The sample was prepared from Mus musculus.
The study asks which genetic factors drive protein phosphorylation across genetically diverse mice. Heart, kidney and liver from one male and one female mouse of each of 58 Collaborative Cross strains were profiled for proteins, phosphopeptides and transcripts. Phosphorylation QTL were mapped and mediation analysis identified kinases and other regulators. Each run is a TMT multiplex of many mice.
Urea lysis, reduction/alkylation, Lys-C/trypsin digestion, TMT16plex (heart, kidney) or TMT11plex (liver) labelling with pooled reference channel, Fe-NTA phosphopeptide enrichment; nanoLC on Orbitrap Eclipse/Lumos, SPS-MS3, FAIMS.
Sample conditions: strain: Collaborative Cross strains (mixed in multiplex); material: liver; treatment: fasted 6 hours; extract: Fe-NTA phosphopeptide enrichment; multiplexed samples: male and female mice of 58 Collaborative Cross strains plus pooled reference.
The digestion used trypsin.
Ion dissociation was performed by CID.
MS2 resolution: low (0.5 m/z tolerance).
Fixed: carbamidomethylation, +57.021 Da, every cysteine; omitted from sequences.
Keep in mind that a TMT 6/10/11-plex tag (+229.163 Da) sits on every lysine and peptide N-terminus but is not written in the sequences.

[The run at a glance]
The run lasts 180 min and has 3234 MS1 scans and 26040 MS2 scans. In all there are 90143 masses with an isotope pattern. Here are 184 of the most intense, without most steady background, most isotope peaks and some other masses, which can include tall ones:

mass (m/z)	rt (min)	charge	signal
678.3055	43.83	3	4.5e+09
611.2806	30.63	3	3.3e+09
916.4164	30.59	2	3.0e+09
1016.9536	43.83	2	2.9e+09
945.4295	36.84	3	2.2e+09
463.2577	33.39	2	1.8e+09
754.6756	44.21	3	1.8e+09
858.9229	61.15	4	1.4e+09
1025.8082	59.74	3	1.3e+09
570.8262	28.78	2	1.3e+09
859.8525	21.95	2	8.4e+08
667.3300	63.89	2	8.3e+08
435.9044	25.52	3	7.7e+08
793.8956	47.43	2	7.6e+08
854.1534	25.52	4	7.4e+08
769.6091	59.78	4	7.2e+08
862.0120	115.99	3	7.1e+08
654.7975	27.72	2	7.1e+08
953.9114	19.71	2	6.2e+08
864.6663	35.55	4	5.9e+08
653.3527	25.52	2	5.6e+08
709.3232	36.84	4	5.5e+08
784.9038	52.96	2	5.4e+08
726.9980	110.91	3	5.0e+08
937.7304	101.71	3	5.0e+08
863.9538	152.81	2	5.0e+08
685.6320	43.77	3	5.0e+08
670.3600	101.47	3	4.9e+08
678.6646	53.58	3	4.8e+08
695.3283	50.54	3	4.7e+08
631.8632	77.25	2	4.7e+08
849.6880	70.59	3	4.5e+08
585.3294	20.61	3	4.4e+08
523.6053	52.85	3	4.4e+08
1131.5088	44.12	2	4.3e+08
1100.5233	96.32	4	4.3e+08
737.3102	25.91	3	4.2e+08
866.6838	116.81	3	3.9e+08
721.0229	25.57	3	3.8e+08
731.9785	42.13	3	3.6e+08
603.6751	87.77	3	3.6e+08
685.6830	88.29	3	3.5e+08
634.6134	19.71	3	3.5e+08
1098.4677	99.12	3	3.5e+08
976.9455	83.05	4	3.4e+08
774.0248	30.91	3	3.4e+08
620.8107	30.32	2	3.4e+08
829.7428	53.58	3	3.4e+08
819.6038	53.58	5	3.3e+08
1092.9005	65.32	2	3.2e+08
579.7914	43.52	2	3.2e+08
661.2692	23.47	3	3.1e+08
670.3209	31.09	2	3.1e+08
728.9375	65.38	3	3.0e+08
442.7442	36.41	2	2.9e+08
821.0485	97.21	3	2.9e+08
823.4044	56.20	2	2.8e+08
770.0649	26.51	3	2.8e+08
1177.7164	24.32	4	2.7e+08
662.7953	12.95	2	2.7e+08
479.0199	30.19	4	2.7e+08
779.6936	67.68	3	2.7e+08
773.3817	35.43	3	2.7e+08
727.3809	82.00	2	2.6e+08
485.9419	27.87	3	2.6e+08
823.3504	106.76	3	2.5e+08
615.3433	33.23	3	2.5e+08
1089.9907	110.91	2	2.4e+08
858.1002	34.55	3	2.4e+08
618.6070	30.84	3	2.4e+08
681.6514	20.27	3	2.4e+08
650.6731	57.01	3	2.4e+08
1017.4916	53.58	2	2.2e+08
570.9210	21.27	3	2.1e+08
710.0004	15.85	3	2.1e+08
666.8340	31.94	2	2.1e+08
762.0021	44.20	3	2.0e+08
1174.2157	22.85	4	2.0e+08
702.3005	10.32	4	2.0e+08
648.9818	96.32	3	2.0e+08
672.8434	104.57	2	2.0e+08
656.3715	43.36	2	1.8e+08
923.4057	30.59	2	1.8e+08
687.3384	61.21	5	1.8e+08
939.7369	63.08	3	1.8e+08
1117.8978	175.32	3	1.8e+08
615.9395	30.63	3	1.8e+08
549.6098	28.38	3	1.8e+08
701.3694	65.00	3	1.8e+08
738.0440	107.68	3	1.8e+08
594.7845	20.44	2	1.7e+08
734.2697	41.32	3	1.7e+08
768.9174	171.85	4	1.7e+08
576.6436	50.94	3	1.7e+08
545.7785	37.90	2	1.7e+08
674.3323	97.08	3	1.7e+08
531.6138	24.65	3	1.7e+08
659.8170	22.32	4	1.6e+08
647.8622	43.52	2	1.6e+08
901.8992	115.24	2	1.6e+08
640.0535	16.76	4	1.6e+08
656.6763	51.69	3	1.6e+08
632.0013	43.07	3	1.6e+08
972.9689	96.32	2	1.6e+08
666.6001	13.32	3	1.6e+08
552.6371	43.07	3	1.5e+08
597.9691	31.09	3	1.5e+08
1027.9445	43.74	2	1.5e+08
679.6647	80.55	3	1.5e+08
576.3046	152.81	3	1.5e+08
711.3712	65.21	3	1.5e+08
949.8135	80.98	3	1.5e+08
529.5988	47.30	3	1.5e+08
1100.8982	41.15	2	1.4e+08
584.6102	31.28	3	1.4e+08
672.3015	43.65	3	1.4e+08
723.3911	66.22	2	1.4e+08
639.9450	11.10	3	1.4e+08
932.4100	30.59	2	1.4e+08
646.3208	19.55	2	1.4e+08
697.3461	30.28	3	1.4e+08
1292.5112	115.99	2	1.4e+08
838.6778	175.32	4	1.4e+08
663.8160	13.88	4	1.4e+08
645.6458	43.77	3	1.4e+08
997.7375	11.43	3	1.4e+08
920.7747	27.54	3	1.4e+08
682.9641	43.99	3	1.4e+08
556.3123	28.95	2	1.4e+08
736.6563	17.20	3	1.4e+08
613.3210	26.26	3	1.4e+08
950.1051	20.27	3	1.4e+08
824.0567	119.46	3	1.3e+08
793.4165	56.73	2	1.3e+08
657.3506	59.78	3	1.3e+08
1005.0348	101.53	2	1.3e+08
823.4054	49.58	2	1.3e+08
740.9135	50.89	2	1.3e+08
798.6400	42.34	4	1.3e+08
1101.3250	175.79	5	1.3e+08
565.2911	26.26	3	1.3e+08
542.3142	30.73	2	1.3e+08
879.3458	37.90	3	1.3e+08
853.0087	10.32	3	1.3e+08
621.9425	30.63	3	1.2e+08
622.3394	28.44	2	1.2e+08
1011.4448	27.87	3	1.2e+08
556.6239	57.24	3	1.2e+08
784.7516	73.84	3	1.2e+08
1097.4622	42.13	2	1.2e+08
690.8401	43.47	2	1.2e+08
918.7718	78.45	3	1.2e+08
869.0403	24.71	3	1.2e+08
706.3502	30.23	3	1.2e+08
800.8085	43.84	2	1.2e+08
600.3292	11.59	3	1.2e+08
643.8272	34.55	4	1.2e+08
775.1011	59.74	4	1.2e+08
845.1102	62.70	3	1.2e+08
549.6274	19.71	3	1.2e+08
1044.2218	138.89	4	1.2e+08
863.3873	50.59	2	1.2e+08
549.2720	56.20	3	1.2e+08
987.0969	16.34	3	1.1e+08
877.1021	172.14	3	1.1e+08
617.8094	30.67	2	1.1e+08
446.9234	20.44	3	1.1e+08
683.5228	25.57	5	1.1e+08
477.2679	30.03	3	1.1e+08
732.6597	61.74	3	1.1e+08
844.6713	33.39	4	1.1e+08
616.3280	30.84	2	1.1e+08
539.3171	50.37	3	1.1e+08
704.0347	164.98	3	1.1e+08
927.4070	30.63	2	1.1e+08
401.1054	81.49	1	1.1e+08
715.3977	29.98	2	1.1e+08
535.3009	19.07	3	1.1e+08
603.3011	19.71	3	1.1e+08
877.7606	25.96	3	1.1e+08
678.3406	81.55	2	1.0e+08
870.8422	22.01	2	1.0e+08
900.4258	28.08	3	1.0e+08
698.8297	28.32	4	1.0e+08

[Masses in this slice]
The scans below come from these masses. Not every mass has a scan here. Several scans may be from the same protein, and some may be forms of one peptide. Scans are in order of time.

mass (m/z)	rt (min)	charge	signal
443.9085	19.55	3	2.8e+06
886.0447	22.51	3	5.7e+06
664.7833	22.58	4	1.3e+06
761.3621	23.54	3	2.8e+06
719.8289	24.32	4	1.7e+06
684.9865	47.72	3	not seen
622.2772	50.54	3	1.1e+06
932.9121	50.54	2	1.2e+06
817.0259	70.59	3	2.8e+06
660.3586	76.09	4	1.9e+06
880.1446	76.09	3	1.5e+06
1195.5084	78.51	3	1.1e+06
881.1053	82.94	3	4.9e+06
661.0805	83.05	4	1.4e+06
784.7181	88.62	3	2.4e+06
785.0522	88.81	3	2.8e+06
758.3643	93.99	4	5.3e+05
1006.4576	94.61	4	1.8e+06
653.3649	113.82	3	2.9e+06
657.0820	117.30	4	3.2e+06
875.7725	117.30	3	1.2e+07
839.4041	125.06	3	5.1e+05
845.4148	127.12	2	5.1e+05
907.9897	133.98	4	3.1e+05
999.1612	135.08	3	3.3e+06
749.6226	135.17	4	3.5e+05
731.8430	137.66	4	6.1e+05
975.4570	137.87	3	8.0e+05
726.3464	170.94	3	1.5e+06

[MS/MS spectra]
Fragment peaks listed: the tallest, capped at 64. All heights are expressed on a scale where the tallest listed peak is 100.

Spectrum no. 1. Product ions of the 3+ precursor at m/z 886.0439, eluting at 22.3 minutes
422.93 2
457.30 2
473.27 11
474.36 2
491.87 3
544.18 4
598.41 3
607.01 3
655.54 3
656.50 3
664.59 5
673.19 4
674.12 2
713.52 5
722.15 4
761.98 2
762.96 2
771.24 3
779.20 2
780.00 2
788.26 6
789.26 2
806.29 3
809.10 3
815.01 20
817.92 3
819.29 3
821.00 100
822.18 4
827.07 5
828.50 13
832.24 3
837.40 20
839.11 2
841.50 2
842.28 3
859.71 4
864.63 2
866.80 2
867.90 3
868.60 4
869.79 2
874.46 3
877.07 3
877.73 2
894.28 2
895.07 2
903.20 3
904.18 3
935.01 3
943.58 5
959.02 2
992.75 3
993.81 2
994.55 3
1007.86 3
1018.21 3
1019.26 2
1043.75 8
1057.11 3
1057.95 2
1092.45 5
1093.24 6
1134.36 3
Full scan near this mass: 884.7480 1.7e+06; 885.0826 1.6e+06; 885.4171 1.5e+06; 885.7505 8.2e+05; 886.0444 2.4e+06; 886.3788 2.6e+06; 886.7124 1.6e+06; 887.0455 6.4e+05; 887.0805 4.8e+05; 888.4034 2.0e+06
Candidate sequences:
1. KQES(ph)S(ph)DDDDDDDEAPK: very strong
Explained peaks:
- y2, 473.27
- y2+i, 474.36
- y3, 544.18
- y5, 788.26
- y5+i, 789.26
- y12-NH3^2, 815.01
- b10-H3PO4^2, 828.50
- y6, 903.20
- b13-H3PO4^2, 1007.86
- y7, 1018.21
- y7+i, 1019.26

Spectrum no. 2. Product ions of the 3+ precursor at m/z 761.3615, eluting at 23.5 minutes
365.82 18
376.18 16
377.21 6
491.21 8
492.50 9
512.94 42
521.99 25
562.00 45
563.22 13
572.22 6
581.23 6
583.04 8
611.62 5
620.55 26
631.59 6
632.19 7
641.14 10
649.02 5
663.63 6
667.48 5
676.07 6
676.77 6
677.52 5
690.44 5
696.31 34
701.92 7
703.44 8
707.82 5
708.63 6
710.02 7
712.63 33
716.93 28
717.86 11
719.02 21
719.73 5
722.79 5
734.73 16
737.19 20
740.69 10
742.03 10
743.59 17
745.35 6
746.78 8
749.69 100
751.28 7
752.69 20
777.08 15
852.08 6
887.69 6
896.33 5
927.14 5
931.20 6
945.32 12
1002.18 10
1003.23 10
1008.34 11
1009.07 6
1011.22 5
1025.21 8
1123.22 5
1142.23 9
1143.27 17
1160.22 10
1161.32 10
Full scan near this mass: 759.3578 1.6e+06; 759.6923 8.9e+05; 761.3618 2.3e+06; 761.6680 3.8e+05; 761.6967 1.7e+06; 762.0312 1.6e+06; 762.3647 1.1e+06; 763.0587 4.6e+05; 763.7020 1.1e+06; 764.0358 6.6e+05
Candidate sequences:
1. ADGDNAGTAGT(ph)PGGTPAADK: moderate
2. ADGDNAGT(ph)AGTPGGTPAADK: very weak
3. ADGDNAGTAGTPGGT(ph)PAADK: very weak
Explained peaks for the leading candidate:
- y5^2, 365.82
- y1, 376.18
- y1+i, 377.21
- y2, 491.21
- y3, 562.00
- b11^2 or b12-H3PO4^2, 620.55
- y11^2, 641.14
- y12^2, 676.07
- y15-H3PO4^2, 742.03
- b15^2, 777.08
- b8, 931.20
- y8, 945.32
- b9, 1002.18

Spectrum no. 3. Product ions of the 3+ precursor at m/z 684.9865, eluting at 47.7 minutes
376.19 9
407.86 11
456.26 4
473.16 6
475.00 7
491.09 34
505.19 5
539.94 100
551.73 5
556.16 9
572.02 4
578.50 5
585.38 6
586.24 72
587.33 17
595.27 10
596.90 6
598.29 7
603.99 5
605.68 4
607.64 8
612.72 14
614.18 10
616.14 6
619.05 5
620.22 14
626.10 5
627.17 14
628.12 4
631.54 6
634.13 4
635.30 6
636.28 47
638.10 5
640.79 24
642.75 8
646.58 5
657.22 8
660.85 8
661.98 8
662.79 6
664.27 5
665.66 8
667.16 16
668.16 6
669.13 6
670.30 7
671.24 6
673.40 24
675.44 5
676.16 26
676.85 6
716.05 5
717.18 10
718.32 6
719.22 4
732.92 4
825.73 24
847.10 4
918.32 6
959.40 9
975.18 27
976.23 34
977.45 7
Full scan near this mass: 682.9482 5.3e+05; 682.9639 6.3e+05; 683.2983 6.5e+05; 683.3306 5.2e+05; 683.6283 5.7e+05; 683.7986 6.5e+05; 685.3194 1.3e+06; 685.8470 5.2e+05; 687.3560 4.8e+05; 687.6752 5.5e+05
Candidate sequences:
1. GLDDSEEPS(ph)PPEDK: strong
Explained peaks:
- y1, 376.19
- y5^2, 407.86
- y2-H2O, 473.16
- y2, 491.09
- y7^2, 539.94
- y8-H2O^2, 595.27
- y3, 620.22
- y4 or b5, 717.18
- b7, 975.18

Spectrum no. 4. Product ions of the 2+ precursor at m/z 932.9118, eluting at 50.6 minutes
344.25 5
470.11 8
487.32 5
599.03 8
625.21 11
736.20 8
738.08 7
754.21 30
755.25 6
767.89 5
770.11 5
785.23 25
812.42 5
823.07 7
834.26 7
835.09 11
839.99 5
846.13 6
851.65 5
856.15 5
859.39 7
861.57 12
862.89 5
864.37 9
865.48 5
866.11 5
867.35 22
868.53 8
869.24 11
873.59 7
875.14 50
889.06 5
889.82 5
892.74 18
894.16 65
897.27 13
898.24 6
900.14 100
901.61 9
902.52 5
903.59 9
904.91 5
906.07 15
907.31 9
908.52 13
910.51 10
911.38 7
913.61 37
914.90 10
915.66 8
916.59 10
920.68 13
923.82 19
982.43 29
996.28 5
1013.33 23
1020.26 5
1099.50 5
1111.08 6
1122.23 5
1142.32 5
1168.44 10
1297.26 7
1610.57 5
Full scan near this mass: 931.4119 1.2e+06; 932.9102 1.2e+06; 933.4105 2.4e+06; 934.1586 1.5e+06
Candidate sequences:
1. NGS(ph)EADIDESLYSR: very strong
Explained peaks:
- b1, 344.25
- b3-H3PO4, 470.11
- y5, 625.21
- y6-H2O, 736.20
- y6, 754.21
- y6+i, 755.25
- b6-H3PO4, 785.23
- b6-NH3, 866.11
- y7, 869.24
- precursor-H2O^2, 923.82
- y8, 982.43
- b7, 996.28
- b8-H3PO4, 1013.33
- b9-H3PO4, 1142.32
- y10, 1168.44

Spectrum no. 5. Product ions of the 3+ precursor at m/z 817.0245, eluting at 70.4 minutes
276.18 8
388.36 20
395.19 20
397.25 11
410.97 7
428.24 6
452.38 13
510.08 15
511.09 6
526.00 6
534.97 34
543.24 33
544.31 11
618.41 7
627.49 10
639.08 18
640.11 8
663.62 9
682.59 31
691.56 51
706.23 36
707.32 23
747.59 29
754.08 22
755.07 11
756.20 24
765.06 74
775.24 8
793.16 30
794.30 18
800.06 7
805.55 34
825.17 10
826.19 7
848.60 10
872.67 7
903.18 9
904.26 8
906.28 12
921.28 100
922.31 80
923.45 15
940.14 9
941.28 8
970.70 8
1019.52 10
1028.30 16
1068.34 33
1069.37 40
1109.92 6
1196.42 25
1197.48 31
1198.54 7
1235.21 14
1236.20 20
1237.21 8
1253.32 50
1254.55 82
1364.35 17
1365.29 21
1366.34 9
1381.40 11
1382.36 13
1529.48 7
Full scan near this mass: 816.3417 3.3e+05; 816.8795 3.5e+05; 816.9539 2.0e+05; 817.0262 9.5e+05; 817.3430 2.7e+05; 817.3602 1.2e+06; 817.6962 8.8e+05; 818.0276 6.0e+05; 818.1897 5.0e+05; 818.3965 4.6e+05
Candidate sequences: no peptide assigned

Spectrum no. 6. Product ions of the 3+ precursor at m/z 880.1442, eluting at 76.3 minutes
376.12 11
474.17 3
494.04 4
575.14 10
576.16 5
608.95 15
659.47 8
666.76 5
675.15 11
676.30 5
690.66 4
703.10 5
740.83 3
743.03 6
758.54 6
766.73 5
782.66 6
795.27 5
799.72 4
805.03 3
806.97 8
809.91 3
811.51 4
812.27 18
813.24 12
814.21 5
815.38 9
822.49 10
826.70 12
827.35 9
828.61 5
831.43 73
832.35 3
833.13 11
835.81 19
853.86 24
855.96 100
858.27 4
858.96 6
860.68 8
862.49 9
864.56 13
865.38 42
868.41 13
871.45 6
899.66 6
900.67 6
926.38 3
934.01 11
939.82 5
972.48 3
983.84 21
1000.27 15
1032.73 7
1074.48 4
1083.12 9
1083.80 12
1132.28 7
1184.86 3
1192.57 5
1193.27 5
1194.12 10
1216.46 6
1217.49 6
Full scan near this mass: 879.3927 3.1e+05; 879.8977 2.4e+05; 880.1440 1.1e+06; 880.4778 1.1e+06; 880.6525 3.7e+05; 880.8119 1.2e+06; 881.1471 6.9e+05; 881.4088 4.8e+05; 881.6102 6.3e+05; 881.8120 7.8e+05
Candidate sequences:
1. PFTPAS(ph)PVQSTPSKPSDK: strong
Explained peaks:
- y1, 376.12
- b3, 575.14
- b3+i, 576.16
- y7^2 or b9-H2O^2, 608.95
- y4, 675.15
- y4+i, 676.30
- y10^2, 766.73
- b6-H3PO4, 812.27
- b6-H3PO4+i, 813.24
- y12-H2O^2, 855.96
- y12^2, 865.38
- y14^2, 983.84
- y16^2 or b17-H3PO4^2, 1083.12

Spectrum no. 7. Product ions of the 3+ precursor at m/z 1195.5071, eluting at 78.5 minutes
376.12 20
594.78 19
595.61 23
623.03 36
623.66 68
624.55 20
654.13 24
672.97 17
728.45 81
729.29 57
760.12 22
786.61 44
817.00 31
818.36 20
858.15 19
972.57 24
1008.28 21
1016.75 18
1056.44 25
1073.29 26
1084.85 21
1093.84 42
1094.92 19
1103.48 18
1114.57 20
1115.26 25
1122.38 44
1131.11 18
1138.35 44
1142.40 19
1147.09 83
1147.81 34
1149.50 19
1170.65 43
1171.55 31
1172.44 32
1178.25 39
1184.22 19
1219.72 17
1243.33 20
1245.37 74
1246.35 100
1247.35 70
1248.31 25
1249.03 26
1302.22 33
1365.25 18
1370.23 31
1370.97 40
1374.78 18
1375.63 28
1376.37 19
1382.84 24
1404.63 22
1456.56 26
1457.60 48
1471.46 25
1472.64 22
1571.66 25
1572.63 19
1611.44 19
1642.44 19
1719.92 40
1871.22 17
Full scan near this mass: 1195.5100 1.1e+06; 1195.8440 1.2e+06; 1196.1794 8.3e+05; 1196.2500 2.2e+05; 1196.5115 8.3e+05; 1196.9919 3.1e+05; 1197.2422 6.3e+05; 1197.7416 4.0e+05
Candidate sequences:
1. GDSGVDTQNS(ph)EGNADEEDPLGPNCYYDK: weak
2. GDSGVDT(ph)QNSEGNADEEDPLGPNCYYDK: very weak
3. GDS(ph)GVDTQNSEGNADEEDPLGPNCYYDK: very weak
Explained peaks for the leading candidate:
- y1, 376.12
- y7^2, 594.78
- y3, 654.13
- y10^2, 728.45
- b6, 760.12
- y14^2, 972.57
- y15^2 or b17^2, 1008.28
- b18-H3PO4^2, 1016.75
- y17^2, 1093.84
- b9, 1103.48
- b20^2, 1170.65
- b10-H3PO4, 1172.44
- y8, 1245.37
- b24-H2O^2, 1375.63
- b12, 1456.56
- y24-H3PO4^2, 1471.46

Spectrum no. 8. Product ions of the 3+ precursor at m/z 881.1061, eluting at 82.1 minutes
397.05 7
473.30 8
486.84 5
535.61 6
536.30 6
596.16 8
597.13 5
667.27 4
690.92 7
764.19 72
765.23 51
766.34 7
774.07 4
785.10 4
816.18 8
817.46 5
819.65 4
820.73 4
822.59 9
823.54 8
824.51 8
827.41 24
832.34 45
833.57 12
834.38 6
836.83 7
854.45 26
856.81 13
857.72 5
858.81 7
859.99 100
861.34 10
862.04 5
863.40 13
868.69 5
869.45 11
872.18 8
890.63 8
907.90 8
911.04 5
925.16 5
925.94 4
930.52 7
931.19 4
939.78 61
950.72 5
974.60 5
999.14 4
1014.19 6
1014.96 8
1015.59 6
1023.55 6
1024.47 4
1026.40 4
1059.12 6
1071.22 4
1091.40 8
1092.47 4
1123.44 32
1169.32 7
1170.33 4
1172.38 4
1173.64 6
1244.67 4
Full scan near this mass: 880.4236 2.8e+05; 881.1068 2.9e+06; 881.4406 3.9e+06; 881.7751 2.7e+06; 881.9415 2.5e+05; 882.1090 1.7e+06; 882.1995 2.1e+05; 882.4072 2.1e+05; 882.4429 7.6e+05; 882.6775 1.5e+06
Candidate sequences:
1. S(ph)PTM(ox)EQAVQTASAHLPAPAPVGR: strong
Explained peaks:
- b1, 397.05
- y6, 596.16
- y7, 667.27
- y8, 764.19
- b15-H3PO4^2, 890.63
- b15^2, 939.78
- b17-H3PO4^2, 974.60
- b6, 999.14
- y22^2, 1123.44
- b8, 1169.32
- b8+i, 1170.33
- y12, 1172.38

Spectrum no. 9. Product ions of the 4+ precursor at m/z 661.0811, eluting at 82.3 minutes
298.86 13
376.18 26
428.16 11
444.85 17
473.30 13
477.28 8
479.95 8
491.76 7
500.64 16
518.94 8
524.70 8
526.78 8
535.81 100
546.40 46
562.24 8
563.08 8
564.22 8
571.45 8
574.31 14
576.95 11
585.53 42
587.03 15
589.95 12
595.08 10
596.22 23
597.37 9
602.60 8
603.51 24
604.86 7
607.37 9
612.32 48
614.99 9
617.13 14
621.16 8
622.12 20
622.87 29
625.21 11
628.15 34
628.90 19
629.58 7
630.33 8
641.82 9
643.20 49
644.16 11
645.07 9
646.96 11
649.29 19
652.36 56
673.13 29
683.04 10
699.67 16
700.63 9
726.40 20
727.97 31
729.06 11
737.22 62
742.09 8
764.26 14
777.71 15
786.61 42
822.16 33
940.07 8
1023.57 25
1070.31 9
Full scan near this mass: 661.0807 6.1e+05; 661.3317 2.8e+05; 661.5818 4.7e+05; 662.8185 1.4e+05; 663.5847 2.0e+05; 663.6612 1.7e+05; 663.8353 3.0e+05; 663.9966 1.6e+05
Candidate sequences:
1. S(ph)PTM(ox)EQAVQTASAHLPAPAPVGR: strong
2. SPT(ph)M(ox)EQAVQTASAHLPAPAPVGR: very weak
Explained peaks for the leading candidate:
- y6^2, 298.86
- y4, 428.16
- y15^3, 491.76
- y16^3, 524.70
- y12^2, 587.03
- b3, 595.08
- y6, 596.22
- y6+i, 597.37
- y7-H2O or b9^2, 649.29
- y14^2, 673.13
- y15^2, 737.22
- y8, 764.26
- y16^2, 786.61
- y17^2, 822.16
- b7, 1070.31

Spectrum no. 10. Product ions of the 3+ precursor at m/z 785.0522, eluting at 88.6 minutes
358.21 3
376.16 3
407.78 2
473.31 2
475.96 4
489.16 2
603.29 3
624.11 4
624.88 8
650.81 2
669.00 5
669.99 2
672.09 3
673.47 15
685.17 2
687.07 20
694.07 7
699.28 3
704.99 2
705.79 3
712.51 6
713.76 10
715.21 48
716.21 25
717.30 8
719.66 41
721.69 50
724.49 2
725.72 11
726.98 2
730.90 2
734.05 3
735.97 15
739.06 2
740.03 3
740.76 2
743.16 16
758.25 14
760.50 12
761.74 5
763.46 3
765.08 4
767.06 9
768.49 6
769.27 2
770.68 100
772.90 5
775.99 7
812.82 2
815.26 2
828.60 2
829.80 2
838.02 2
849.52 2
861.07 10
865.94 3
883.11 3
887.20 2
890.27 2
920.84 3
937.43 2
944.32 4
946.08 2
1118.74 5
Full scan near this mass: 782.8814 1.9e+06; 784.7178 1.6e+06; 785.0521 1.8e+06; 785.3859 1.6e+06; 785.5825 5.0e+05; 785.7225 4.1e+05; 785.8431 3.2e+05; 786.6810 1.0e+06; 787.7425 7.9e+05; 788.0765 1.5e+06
Candidate sequences:
1. MDRT(ph)PPPPTLS(ph)PAAVTVGR via the M+1 peak: weak
2. MDRTPPPPT(ph)LS(ph)PAAVTVGR via the M+1 peak: very weak
Explained peaks for the leading candidate:
- b4-H3PO4^2, 358.21
- y7 or y13^2, 673.47
- b4-H3PO4, 715.21
- b4-H3PO4+i, 716.21
- y14^2 or y15-H3PO4^2, 721.69
- b11-H3PO4^2, 743.16
- y15^2 or y8, 770.68
- y16^2, 861.07
- y9, 937.43

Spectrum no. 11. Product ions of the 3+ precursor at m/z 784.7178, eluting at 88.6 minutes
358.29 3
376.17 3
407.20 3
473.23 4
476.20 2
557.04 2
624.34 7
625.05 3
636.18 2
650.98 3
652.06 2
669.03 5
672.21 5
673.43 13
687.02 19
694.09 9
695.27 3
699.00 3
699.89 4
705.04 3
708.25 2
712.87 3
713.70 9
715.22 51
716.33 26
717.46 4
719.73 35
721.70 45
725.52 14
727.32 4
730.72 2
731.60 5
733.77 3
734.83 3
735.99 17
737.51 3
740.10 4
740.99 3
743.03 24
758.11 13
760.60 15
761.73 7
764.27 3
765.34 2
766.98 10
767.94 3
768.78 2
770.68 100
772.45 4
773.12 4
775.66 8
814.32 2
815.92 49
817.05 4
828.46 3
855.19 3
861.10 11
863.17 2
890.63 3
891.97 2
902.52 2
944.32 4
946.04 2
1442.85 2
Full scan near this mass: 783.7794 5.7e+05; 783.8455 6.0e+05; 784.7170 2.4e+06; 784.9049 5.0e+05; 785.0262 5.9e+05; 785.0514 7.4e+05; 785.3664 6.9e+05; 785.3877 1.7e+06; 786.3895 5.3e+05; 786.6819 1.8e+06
Candidate sequences:
1. MDRT(ph)PPPPTLS(ph)PAAVTVGR: moderate
2. MDRTPPPPT(ph)LS(ph)PAAVTVGR: very weak
Explained peaks for the leading candidate:
- b4-H3PO4^2, 358.29
- b2, 476.20
- y13-H3PO4^2, 624.34
- y7 or y13^2, 673.43
- y14-NH3^2, 713.70
- b4-H3PO4, 715.22
- b4-H3PO4+i, 716.33
- y14^2 or y15-H3PO4^2, 721.70
- b11-H3PO4^2, 743.03
- y15^2 or y8, 770.68
- y16^2, 861.10
- y14, 1442.85

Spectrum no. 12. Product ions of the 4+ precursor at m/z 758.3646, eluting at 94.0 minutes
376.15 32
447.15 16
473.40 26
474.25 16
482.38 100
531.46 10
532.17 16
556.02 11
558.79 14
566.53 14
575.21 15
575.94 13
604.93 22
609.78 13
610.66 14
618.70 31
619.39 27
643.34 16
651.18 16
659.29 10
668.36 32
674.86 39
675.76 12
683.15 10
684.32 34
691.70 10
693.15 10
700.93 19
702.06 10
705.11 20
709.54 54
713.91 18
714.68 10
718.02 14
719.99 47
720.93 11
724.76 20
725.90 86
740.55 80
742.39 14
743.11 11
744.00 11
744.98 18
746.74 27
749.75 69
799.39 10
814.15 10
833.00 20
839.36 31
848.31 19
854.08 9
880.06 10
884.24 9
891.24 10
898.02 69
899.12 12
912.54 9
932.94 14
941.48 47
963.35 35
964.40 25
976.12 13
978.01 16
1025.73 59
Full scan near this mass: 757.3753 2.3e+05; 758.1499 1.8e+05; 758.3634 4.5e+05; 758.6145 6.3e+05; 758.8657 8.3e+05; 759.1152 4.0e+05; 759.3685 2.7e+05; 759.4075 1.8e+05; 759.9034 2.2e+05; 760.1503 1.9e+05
Candidate sequences:
1. PGSNCS(ph)PAQSALSEVSSVPTNGM(ox)AK: moderate
2. PGS(ph)NCSPAQSALSEVSSVPTNGM(ox)AK: very weak
3. PGSNCSPAQS(ph)ALSEVSSVPTNGM(ox)AK: very weak
Explained peaks for the leading candidate:
- y1, 376.15
- y2, 447.15
- y7^2, 482.38
- y4, 651.18
- y11^2, 668.36
- b12^2, 740.55
- b14-H3PO4^2, 799.39
- y14^2, 833.00
- b14-H2O^2, 839.36
- b15^2, 898.02
- b16^2, 941.48
- y7, 963.35
- y7+i, 964.40
- y17^2 or b17-H2O^2, 976.12
- b18-H2O^2, 1025.73

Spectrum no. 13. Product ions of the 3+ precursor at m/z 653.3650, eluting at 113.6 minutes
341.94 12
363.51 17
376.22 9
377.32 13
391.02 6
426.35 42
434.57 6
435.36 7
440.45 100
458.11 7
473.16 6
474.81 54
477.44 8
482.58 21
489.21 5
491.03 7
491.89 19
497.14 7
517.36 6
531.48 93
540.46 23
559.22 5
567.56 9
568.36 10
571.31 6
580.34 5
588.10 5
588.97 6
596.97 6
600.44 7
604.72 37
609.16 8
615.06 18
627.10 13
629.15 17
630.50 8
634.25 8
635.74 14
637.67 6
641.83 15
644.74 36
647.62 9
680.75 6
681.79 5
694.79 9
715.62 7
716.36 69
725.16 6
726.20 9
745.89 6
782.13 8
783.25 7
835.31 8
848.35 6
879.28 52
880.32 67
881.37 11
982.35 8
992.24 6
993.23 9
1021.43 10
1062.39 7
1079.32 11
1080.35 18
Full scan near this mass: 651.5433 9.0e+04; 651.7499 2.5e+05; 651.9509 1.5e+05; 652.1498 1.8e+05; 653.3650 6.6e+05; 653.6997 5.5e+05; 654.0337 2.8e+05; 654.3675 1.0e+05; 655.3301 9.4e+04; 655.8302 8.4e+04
Candidate sequences:
1. RLSNVS(ph)LPGPGLSVPR: strong
2. RLS(ph)NVSLPGPGLSVPR: very weak
Explained peaks for the leading candidate:
- y7^2, 363.51
- y9^2, 440.45
- b3-H2O or b9-H3PO4^2, 568.36
- y5, 571.31
- b8^2, 588.97
- precursor-H2O^3, 647.62
- b11^2, 694.79
- y9, 879.28

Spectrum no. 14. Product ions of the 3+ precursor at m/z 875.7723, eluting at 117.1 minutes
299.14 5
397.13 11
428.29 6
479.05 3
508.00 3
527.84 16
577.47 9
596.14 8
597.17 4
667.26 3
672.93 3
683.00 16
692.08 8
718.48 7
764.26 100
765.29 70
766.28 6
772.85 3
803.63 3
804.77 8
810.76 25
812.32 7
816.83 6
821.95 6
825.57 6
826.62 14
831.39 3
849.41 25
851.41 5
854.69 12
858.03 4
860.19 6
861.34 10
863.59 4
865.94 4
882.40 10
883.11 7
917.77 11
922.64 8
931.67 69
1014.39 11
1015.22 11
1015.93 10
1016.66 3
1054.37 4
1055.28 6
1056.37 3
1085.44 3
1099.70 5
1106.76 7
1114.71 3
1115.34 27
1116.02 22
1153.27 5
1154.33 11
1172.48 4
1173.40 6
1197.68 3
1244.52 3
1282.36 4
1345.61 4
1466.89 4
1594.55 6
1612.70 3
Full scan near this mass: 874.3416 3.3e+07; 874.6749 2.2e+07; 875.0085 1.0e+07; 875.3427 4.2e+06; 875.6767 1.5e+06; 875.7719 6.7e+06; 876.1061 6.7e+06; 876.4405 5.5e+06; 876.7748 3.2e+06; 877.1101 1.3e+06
Relative to scan 9, this peptide measures about 16.00 Da lighter. Shared peaks include that scan's y6, y8, y14^2 and y17^2. Moved by the same mass: scan 9's b7 to 1054.37.
Candidate sequences:
1. S(ph)PTMEQAVQTASAHLPAPAPVGR: strong
Explained peaks:
- b1, 397.13
- b7^2, 527.84
- y6, 596.14
- y6+i, 597.17
- y7, 667.26
- y14^2, 672.93
- y8, 764.26
- y17^2, 821.95
- b15-H3PO4^2, 882.40
- b15-H2O^2 or b15-NH3^2, 922.64
- b15^2, 931.67
- y10, 1014.39
- y20^2 or b17^2, 1015.93
- b7, 1054.37
- y11, 1085.44
- y22^2, 1115.34
- b8, 1153.27
- y12, 1172.48
- b21^2, 1197.68
- b13-NH3, 1594.55

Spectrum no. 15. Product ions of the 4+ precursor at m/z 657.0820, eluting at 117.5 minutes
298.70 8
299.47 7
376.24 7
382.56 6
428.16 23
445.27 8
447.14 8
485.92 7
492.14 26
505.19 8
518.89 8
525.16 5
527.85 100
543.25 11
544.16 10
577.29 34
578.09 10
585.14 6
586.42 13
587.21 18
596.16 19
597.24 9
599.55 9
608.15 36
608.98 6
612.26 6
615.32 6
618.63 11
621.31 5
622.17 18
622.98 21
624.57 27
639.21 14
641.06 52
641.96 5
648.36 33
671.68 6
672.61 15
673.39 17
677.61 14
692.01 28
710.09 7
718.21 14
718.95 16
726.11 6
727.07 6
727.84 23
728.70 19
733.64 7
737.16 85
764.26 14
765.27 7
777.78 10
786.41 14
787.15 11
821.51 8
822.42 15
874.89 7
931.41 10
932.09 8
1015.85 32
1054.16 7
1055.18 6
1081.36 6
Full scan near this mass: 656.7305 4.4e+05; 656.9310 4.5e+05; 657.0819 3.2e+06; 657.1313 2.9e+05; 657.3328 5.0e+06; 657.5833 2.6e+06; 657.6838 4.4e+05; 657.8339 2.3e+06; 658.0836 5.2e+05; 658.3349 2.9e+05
The same neutral mass as scan 14, in a different charge state and at about the same time. Recurring here: that scan's b7^2, y6, y8 and y17^2.
Candidate sequences:
1. S(ph)PTMEQAVQTASAHLPAPAPVGR: moderate
2. SPT(ph)MEQAVQTASAHLPAPAPVGR: very weak
Explained peaks for the leading candidate:
- y4, 428.16
- b7^2, 527.85
- y11^2, 543.25
- b3-H2O or b8^2, 577.29
- y12^2, 587.21
- y6, 596.16
- y6+i, 597.24
- y15^2, 737.16
- y8, 764.26
- y8+i, 765.27
- y16^2, 786.41
- y17^2, 822.42
- b14^2, 874.89
- b15^2 or b16-H3PO4^2, 931.41
- b17^2 or y20^2, 1015.85

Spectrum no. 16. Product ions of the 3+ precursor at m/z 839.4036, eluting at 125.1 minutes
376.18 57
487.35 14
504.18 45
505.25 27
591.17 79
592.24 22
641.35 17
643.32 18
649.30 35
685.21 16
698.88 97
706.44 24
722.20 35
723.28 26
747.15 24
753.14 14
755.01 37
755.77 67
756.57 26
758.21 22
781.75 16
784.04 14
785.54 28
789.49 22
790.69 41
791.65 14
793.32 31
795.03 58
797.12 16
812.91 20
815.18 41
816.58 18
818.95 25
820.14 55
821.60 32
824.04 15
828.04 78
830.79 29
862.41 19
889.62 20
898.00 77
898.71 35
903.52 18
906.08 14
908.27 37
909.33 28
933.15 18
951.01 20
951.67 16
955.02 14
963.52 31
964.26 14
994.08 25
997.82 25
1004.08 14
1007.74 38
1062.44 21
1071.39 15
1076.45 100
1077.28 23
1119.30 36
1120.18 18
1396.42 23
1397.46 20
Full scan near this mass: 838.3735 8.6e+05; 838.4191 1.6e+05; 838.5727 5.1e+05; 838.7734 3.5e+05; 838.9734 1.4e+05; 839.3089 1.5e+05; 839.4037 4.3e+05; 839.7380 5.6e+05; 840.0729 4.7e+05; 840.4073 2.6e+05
Candidate sequences:
1. EANNCSS(ph)PAGVLVDAMSQK: moderate
2. EANNCS(ph)SPAGVLVDAMSQK: very weak
Explained peaks for the leading candidate:
- y1, 376.18
- y2, 504.18
- y3, 591.17
- y3+i, 592.24
- b10^2, 649.30
- b11^2, 698.88
- b12-H3PO4^2, 706.44
- y4, 722.20
- b12^2, 755.01
- y5, 793.32
- b14^2, 862.41
- b15^2, 898.00
- y6, 908.27
- b16^2, 963.52
- b17-H2O^2, 997.82
- b8-H3PO4 or b18^2, 1071.39
- b11, 1396.42
- b11+i, 1397.46

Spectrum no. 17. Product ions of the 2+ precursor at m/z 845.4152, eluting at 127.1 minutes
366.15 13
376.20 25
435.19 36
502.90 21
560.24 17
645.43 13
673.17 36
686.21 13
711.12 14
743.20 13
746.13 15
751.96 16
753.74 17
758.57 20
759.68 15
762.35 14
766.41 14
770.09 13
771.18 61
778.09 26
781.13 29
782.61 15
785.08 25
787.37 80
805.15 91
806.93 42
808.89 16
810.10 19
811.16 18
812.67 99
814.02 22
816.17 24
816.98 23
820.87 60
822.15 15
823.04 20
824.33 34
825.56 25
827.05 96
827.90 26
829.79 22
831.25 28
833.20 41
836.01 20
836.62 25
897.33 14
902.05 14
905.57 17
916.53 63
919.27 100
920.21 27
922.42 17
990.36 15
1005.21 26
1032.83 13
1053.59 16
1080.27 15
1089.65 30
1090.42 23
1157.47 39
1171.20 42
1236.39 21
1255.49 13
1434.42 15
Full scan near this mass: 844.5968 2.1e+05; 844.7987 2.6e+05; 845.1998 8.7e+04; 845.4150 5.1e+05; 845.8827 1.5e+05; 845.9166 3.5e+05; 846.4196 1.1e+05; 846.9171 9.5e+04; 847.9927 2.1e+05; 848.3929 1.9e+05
Candidate sequences:
1. GS(ph)FGLPGQSDFLR: very strong
Explained peaks:
- y3, 435.19
- b4-H3PO4, 560.24
- b5-H3PO4, 673.17
- a5, 743.20
- b5, 771.18
- y7, 822.15
- precursor-H2O^2, 836.62
- y8, 919.27
- y8+i, 920.21
- y10, 1089.65
- b10-H3PO4, 1157.47
- y11, 1236.39
- b10, 1255.49

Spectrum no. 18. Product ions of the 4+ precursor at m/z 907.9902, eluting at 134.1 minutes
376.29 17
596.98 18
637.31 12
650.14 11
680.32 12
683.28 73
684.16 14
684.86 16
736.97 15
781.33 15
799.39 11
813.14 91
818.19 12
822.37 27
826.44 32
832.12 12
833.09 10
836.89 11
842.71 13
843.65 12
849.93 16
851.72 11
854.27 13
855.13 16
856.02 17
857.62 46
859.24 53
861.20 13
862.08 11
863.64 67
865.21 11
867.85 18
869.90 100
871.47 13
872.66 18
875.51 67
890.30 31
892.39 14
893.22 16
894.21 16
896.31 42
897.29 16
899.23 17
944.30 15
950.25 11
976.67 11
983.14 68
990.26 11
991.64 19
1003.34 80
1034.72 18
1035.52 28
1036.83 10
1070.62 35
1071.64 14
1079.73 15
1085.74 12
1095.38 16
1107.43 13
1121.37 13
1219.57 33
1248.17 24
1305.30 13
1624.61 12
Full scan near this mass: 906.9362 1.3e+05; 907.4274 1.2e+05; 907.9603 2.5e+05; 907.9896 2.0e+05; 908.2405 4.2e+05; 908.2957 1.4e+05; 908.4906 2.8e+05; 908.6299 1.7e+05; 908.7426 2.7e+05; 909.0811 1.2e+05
Candidate sequences:
1. TAPLAPLQNGPSLASKPSS(ph)PPPPQQFVVQH: moderate
2. TAPLAPLQNGPSLASKPS(ph)SPPPPQQFVVQH: very weak
Explained peaks for the leading candidate:
- y11^2, 637.31
- b5, 683.28
- b5+i, 684.16
- y20^3 or y14^2, 813.14
- b7-H2O, 875.51
- y25^3, 983.14
- y15^2, 991.64
- b16^2, 1003.34
- y16^2, 1035.52
- y17^2, 1070.62
- y9, 1079.73
- b18^2, 1095.38
- y20^2, 1219.57
- y14 or b28-H3PO4^2, 1624.61

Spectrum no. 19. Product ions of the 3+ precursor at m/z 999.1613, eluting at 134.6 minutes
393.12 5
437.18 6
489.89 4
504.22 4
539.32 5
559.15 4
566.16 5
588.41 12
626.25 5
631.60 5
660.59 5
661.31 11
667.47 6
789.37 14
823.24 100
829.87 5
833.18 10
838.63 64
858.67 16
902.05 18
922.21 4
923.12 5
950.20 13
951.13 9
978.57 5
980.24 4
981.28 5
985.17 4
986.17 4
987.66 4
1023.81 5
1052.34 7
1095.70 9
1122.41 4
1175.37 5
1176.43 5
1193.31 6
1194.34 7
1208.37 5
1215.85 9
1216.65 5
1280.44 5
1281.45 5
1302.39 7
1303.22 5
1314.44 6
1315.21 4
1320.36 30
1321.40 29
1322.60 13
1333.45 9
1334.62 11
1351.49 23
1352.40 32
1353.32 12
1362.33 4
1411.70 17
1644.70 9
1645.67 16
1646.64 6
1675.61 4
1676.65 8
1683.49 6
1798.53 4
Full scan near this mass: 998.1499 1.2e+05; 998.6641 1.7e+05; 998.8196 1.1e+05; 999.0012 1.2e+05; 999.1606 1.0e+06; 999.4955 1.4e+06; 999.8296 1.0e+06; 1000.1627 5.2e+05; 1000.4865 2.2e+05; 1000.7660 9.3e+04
Candidate sequences:
1. YPS(ph)PPVGSVSAPNLPTAEENLEYVR: strong
Explained peaks:
- b1, 393.12
- y3, 437.18
- b3-H3PO4, 559.15
- y4, 566.16
- y5-H2O or y11^2, 661.31
- b14-H3PO4^2, 789.37
- y14^2, 823.24
- b5-H2O, 833.18
- b14^2, 838.63
- y15^2, 858.67
- y16^2, 902.05
- y7, 922.21
- b6, 950.20
- b6+i, 951.13
- y9, 1122.41
- b9-H2O, 1175.37
- b9, 1193.31
- b21^2, 1215.85
- b10, 1280.44
- b10+i, 1281.45
- y11, 1320.36
- y11+i, 1321.40
- b11-H2O, 1333.45
- b11, 1351.49
- b23-H2O^2, 1352.40
- b24-H3PO4^2, 1362.33
- y14, 1644.70
- b14, 1675.61

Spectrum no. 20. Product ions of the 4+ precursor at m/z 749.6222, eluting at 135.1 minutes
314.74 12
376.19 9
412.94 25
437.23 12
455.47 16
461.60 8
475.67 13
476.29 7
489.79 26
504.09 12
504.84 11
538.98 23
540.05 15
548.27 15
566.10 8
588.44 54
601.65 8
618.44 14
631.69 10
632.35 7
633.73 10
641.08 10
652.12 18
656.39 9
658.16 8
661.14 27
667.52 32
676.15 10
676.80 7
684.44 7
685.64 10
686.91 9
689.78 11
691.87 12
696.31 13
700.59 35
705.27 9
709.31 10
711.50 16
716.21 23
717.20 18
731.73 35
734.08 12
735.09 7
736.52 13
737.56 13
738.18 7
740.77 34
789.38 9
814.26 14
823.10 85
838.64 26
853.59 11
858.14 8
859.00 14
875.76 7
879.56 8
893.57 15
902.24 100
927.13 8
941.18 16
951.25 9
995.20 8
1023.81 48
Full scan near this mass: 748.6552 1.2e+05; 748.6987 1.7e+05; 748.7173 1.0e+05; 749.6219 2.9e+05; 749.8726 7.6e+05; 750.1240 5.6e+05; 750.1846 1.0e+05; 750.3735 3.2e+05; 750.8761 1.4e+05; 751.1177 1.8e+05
The same neutral mass as scan 19, at another charge and at about the same time. Shared peaks include that scan's b14^2, y3, y4, y14^2 and y16^2.
Candidate sequences:
1. YPS(ph)PPVGSVSAPNLPTAEENLEYVR: strong
2. Y(ph)PSPPVGSVSAPNLPTAEENLEYVR: very weak
Explained peaks for the leading candidate:
- y3, 437.23
- y4, 566.10
- b4-H3PO4, 656.39
- b12-H3PO4^2, 676.15
- b14-H3PO4^2, 789.38
- y14^2, 823.10
- b14^2, 838.64
- y16^2, 902.24
- y18^2, 995.20
- y19^2, 1023.81

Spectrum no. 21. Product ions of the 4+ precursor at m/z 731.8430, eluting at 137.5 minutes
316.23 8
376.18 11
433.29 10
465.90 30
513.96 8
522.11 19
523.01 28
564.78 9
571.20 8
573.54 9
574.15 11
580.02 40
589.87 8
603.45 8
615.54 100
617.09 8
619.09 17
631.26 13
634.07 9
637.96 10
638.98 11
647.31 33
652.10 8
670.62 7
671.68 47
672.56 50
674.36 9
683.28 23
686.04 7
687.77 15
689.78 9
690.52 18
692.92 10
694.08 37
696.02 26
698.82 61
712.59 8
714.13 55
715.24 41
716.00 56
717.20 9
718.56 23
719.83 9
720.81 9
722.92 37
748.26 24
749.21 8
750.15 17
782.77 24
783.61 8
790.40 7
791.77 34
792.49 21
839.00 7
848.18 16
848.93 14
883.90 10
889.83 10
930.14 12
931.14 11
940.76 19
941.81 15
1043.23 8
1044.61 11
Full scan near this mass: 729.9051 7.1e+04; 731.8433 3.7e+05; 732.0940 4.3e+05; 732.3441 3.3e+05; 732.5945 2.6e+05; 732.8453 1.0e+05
Candidate sequences:
1. PMGTDQAIDALSSDFTCS(ph)SPTGK: weak
2. PMGTDQAIDALSSDFTCSS(ph)PTGK: very weak
3. PMGTDQAIDALSSDFT(ph)CSSPTGK: very weak
Explained peaks for the leading candidate:
- y4^2, 316.23
- y1, 376.18
- y2, 433.29
- b9^2, 580.02
- b10^2, 615.54
- y4, 631.26
- y9^2, 647.31
- b11^2, 671.68
- y5, 718.56
- y11^2, 748.26
- y12^2, 791.77
- y14^2, 883.90
- b16^2, 940.76

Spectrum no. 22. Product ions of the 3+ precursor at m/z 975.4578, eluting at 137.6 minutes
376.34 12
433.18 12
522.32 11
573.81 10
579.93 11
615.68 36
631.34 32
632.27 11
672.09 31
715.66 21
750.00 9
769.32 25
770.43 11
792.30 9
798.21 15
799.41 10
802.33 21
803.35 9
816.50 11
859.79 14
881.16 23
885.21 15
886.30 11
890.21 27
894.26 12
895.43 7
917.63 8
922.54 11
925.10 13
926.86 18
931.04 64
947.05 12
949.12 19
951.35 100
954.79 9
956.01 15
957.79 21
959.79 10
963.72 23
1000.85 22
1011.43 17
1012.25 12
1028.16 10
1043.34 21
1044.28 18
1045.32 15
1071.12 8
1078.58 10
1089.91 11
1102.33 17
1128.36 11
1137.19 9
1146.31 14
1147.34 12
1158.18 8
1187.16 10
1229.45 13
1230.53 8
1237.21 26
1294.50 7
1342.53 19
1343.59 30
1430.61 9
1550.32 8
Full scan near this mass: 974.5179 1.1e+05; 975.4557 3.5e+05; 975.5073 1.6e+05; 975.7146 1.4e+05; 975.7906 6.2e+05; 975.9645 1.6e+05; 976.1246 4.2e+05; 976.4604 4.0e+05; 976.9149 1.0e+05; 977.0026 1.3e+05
Candidate sequences:
1. PMGTDQAIDALSSDFTCSS(ph)PTGK: strong
2. PMGTDQAIDALSSDFTCS(ph)SPTGK: very weak
Explained peaks for the leading candidate:
- y1, 376.34
- y2, 433.18
- y8^2, 573.81
- b10^2, 615.68
- y4, 631.34
- y4+i, 632.27
- b11^2, 672.09
- b12^2, 715.66
- y5, 798.21
- y5+i, 799.41
- b14^2, 816.50
- y6, 885.21
- y6+i, 886.30
- b15^2, 890.21
- y16-H3PO4^2, 949.12
- b17-H2O^2, 1011.43
- b8, 1043.34
- y8-H2O, 1128.36
- y8, 1146.31
- b9, 1158.18
- b10, 1229.45
- b10+i, 1230.53
- b11, 1342.53

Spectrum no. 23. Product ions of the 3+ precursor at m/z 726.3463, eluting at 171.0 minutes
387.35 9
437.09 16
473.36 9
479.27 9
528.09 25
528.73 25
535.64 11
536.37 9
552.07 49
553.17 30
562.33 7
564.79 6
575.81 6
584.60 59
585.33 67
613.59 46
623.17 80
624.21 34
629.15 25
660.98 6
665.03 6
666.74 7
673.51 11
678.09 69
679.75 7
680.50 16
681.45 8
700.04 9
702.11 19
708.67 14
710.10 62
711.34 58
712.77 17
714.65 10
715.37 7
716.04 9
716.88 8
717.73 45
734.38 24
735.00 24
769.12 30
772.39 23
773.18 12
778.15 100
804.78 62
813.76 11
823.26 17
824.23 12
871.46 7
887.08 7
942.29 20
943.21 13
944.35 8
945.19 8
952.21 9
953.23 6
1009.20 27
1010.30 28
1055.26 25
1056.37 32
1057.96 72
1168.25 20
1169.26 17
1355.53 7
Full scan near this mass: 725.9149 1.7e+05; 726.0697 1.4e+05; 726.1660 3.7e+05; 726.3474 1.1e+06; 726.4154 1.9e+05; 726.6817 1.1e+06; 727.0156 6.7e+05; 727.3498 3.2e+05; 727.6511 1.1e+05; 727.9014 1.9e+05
Candidate sequences:
1. SLS(ph)ESELIGELSADFDR: weak
2. S(ph)LSESELIGELSADFDR: very weak
3. SLSES(ph)ELIGELSADFDR: very weak
Explained peaks for the leading candidate:
- y3, 437.09
- b7^2, 528.09
- b8-H3PO4^2, 535.64
- y4, 552.07
- b8-H2O^2, 575.81
- b8^2, 584.60
- b9^2, 613.59
- y5, 623.17
- y5+i, 624.21
- b10-H3PO4^2, 629.15
- b10^2, 678.09
- y6, 710.10
- b11^2, 734.38
- b12^2, 778.15
- b13^2, 813.76
- y7, 823.26
- b6, 942.29
- b6+i, 943.21
- y8, 952.21
- y8+i, 953.23
- y9, 1009.20
- b7, 1055.26
- b8, 1168.25
- b8+i, 1169.26

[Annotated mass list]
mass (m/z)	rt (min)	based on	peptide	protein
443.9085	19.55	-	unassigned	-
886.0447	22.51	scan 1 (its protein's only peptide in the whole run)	KQES(ph)S(ph)DDDDDDDEAPK	Chd2 (rests on one peptide)
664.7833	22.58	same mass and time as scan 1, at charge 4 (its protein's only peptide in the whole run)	KQES(ph)S(ph)DDDDDDDEAPK	Chd2 (rests on one peptide)
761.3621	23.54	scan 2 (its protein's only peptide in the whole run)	ADGDNAGTAGT(ph)PGGTPAADK (site uncertain)	Smarcd2 (rests on one peptide)
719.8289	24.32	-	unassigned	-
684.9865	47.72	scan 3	GLDDSEEPS(ph)PPEDK	Prkd3
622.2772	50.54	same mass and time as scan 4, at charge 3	NGS(ph)EADIDESLYSR	Uba1
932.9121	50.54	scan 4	NGS(ph)EADIDESLYSR	Uba1
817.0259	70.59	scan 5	unassigned	-
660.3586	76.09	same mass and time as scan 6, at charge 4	PFTPAS(ph)PVQSTPSKPSDK	Cast
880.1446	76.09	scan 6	PFTPAS(ph)PVQSTPSKPSDK	Cast
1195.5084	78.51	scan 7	GDSGVDTQNS(ph)EGNADEEDPLGPNCYYDK (site uncertain)	Lsm14a
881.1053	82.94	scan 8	S(ph)PTM(ox)EQAVQTASAHLPAPAPVGR	Lsm14a
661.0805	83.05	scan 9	S(ph)PTM(ox)EQAVQTASAHLPAPAPVGR (site uncertain)	Lsm14a
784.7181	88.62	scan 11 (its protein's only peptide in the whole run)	MDRT(ph)PPPPTLS(ph)PAAVTVGR (site uncertain)	Phc3 (rests on one peptide)
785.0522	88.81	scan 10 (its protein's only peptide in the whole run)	MDRT(ph)PPPPTLS(ph)PAAVTVGR via the M+1 peak (only a guess)	Phc3, if the peptide is right (rests on one peptide)
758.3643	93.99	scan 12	PGSNCS(ph)PAQSALSEVSSVPTNGM(ox)AK (site uncertain)	Uba1
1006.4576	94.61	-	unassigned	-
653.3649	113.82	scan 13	RLSNVS(ph)LPGPGLSVPR (site uncertain)	Prkd3
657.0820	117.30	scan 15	S(ph)PTMEQAVQTASAHLPAPAPVGR (site uncertain)	Lsm14a
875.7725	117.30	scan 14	S(ph)PTMEQAVQTASAHLPAPAPVGR	Lsm14a
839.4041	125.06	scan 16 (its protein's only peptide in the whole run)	EANNCSS(ph)PAGVLVDAMSQK (site uncertain)	Stat5a (rests on one peptide)
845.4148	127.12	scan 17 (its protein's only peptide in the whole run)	GS(ph)FGLPGQSDFLR	Pitpnm2 (rests on one peptide)
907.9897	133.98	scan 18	TAPLAPLQNGPSLASKPSS(ph)PPPPQQFVVQH (site uncertain)	Mrtfb
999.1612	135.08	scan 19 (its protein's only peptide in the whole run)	YPS(ph)PPVGSVSAPNLPTAEENLEYVR	Crkl (rests on one peptide)
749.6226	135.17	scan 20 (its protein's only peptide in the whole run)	YPS(ph)PPVGSVSAPNLPTAEENLEYVR (site uncertain)	Crkl (rests on one peptide)
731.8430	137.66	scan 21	PMGTDQAIDALSSDFTCS(ph)SPTGK (site uncertain)	Cast
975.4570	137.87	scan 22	PMGTDQAIDALSSDFTCSS(ph)PTGK (site uncertain)	Cast
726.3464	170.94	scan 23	SLS(ph)ESELIGELSADFDR (site uncertain)	Cast

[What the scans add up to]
- Scans 3 and 13: 2 peptides of Serine/threonine-protein kinase D3 (Prkd3, Q8K1Y2). These scans cover residues 211-226 and 356-369 of its 889 residues.
- Scans 4 and 12: 2 peptides of Ubiquitin-like modifier-activating enzyme 1 (Uba1, Q02053). These scans cover residues 19-57 of its 1058 residues.
- Scans 6, 21, 22 and 23: 3 peptides of Calpastatin (Cast, P51125). These scans cover residues 214-231, 306-328 and 442-458 of its 788 residues.
- Scans 7, 8, 9, 14 and 15: 2 peptides of Protein LSM14 homolog A (Lsm14a, Q8K2F8). These scans cover residues 192-214 and 337-364 of its 462 residues.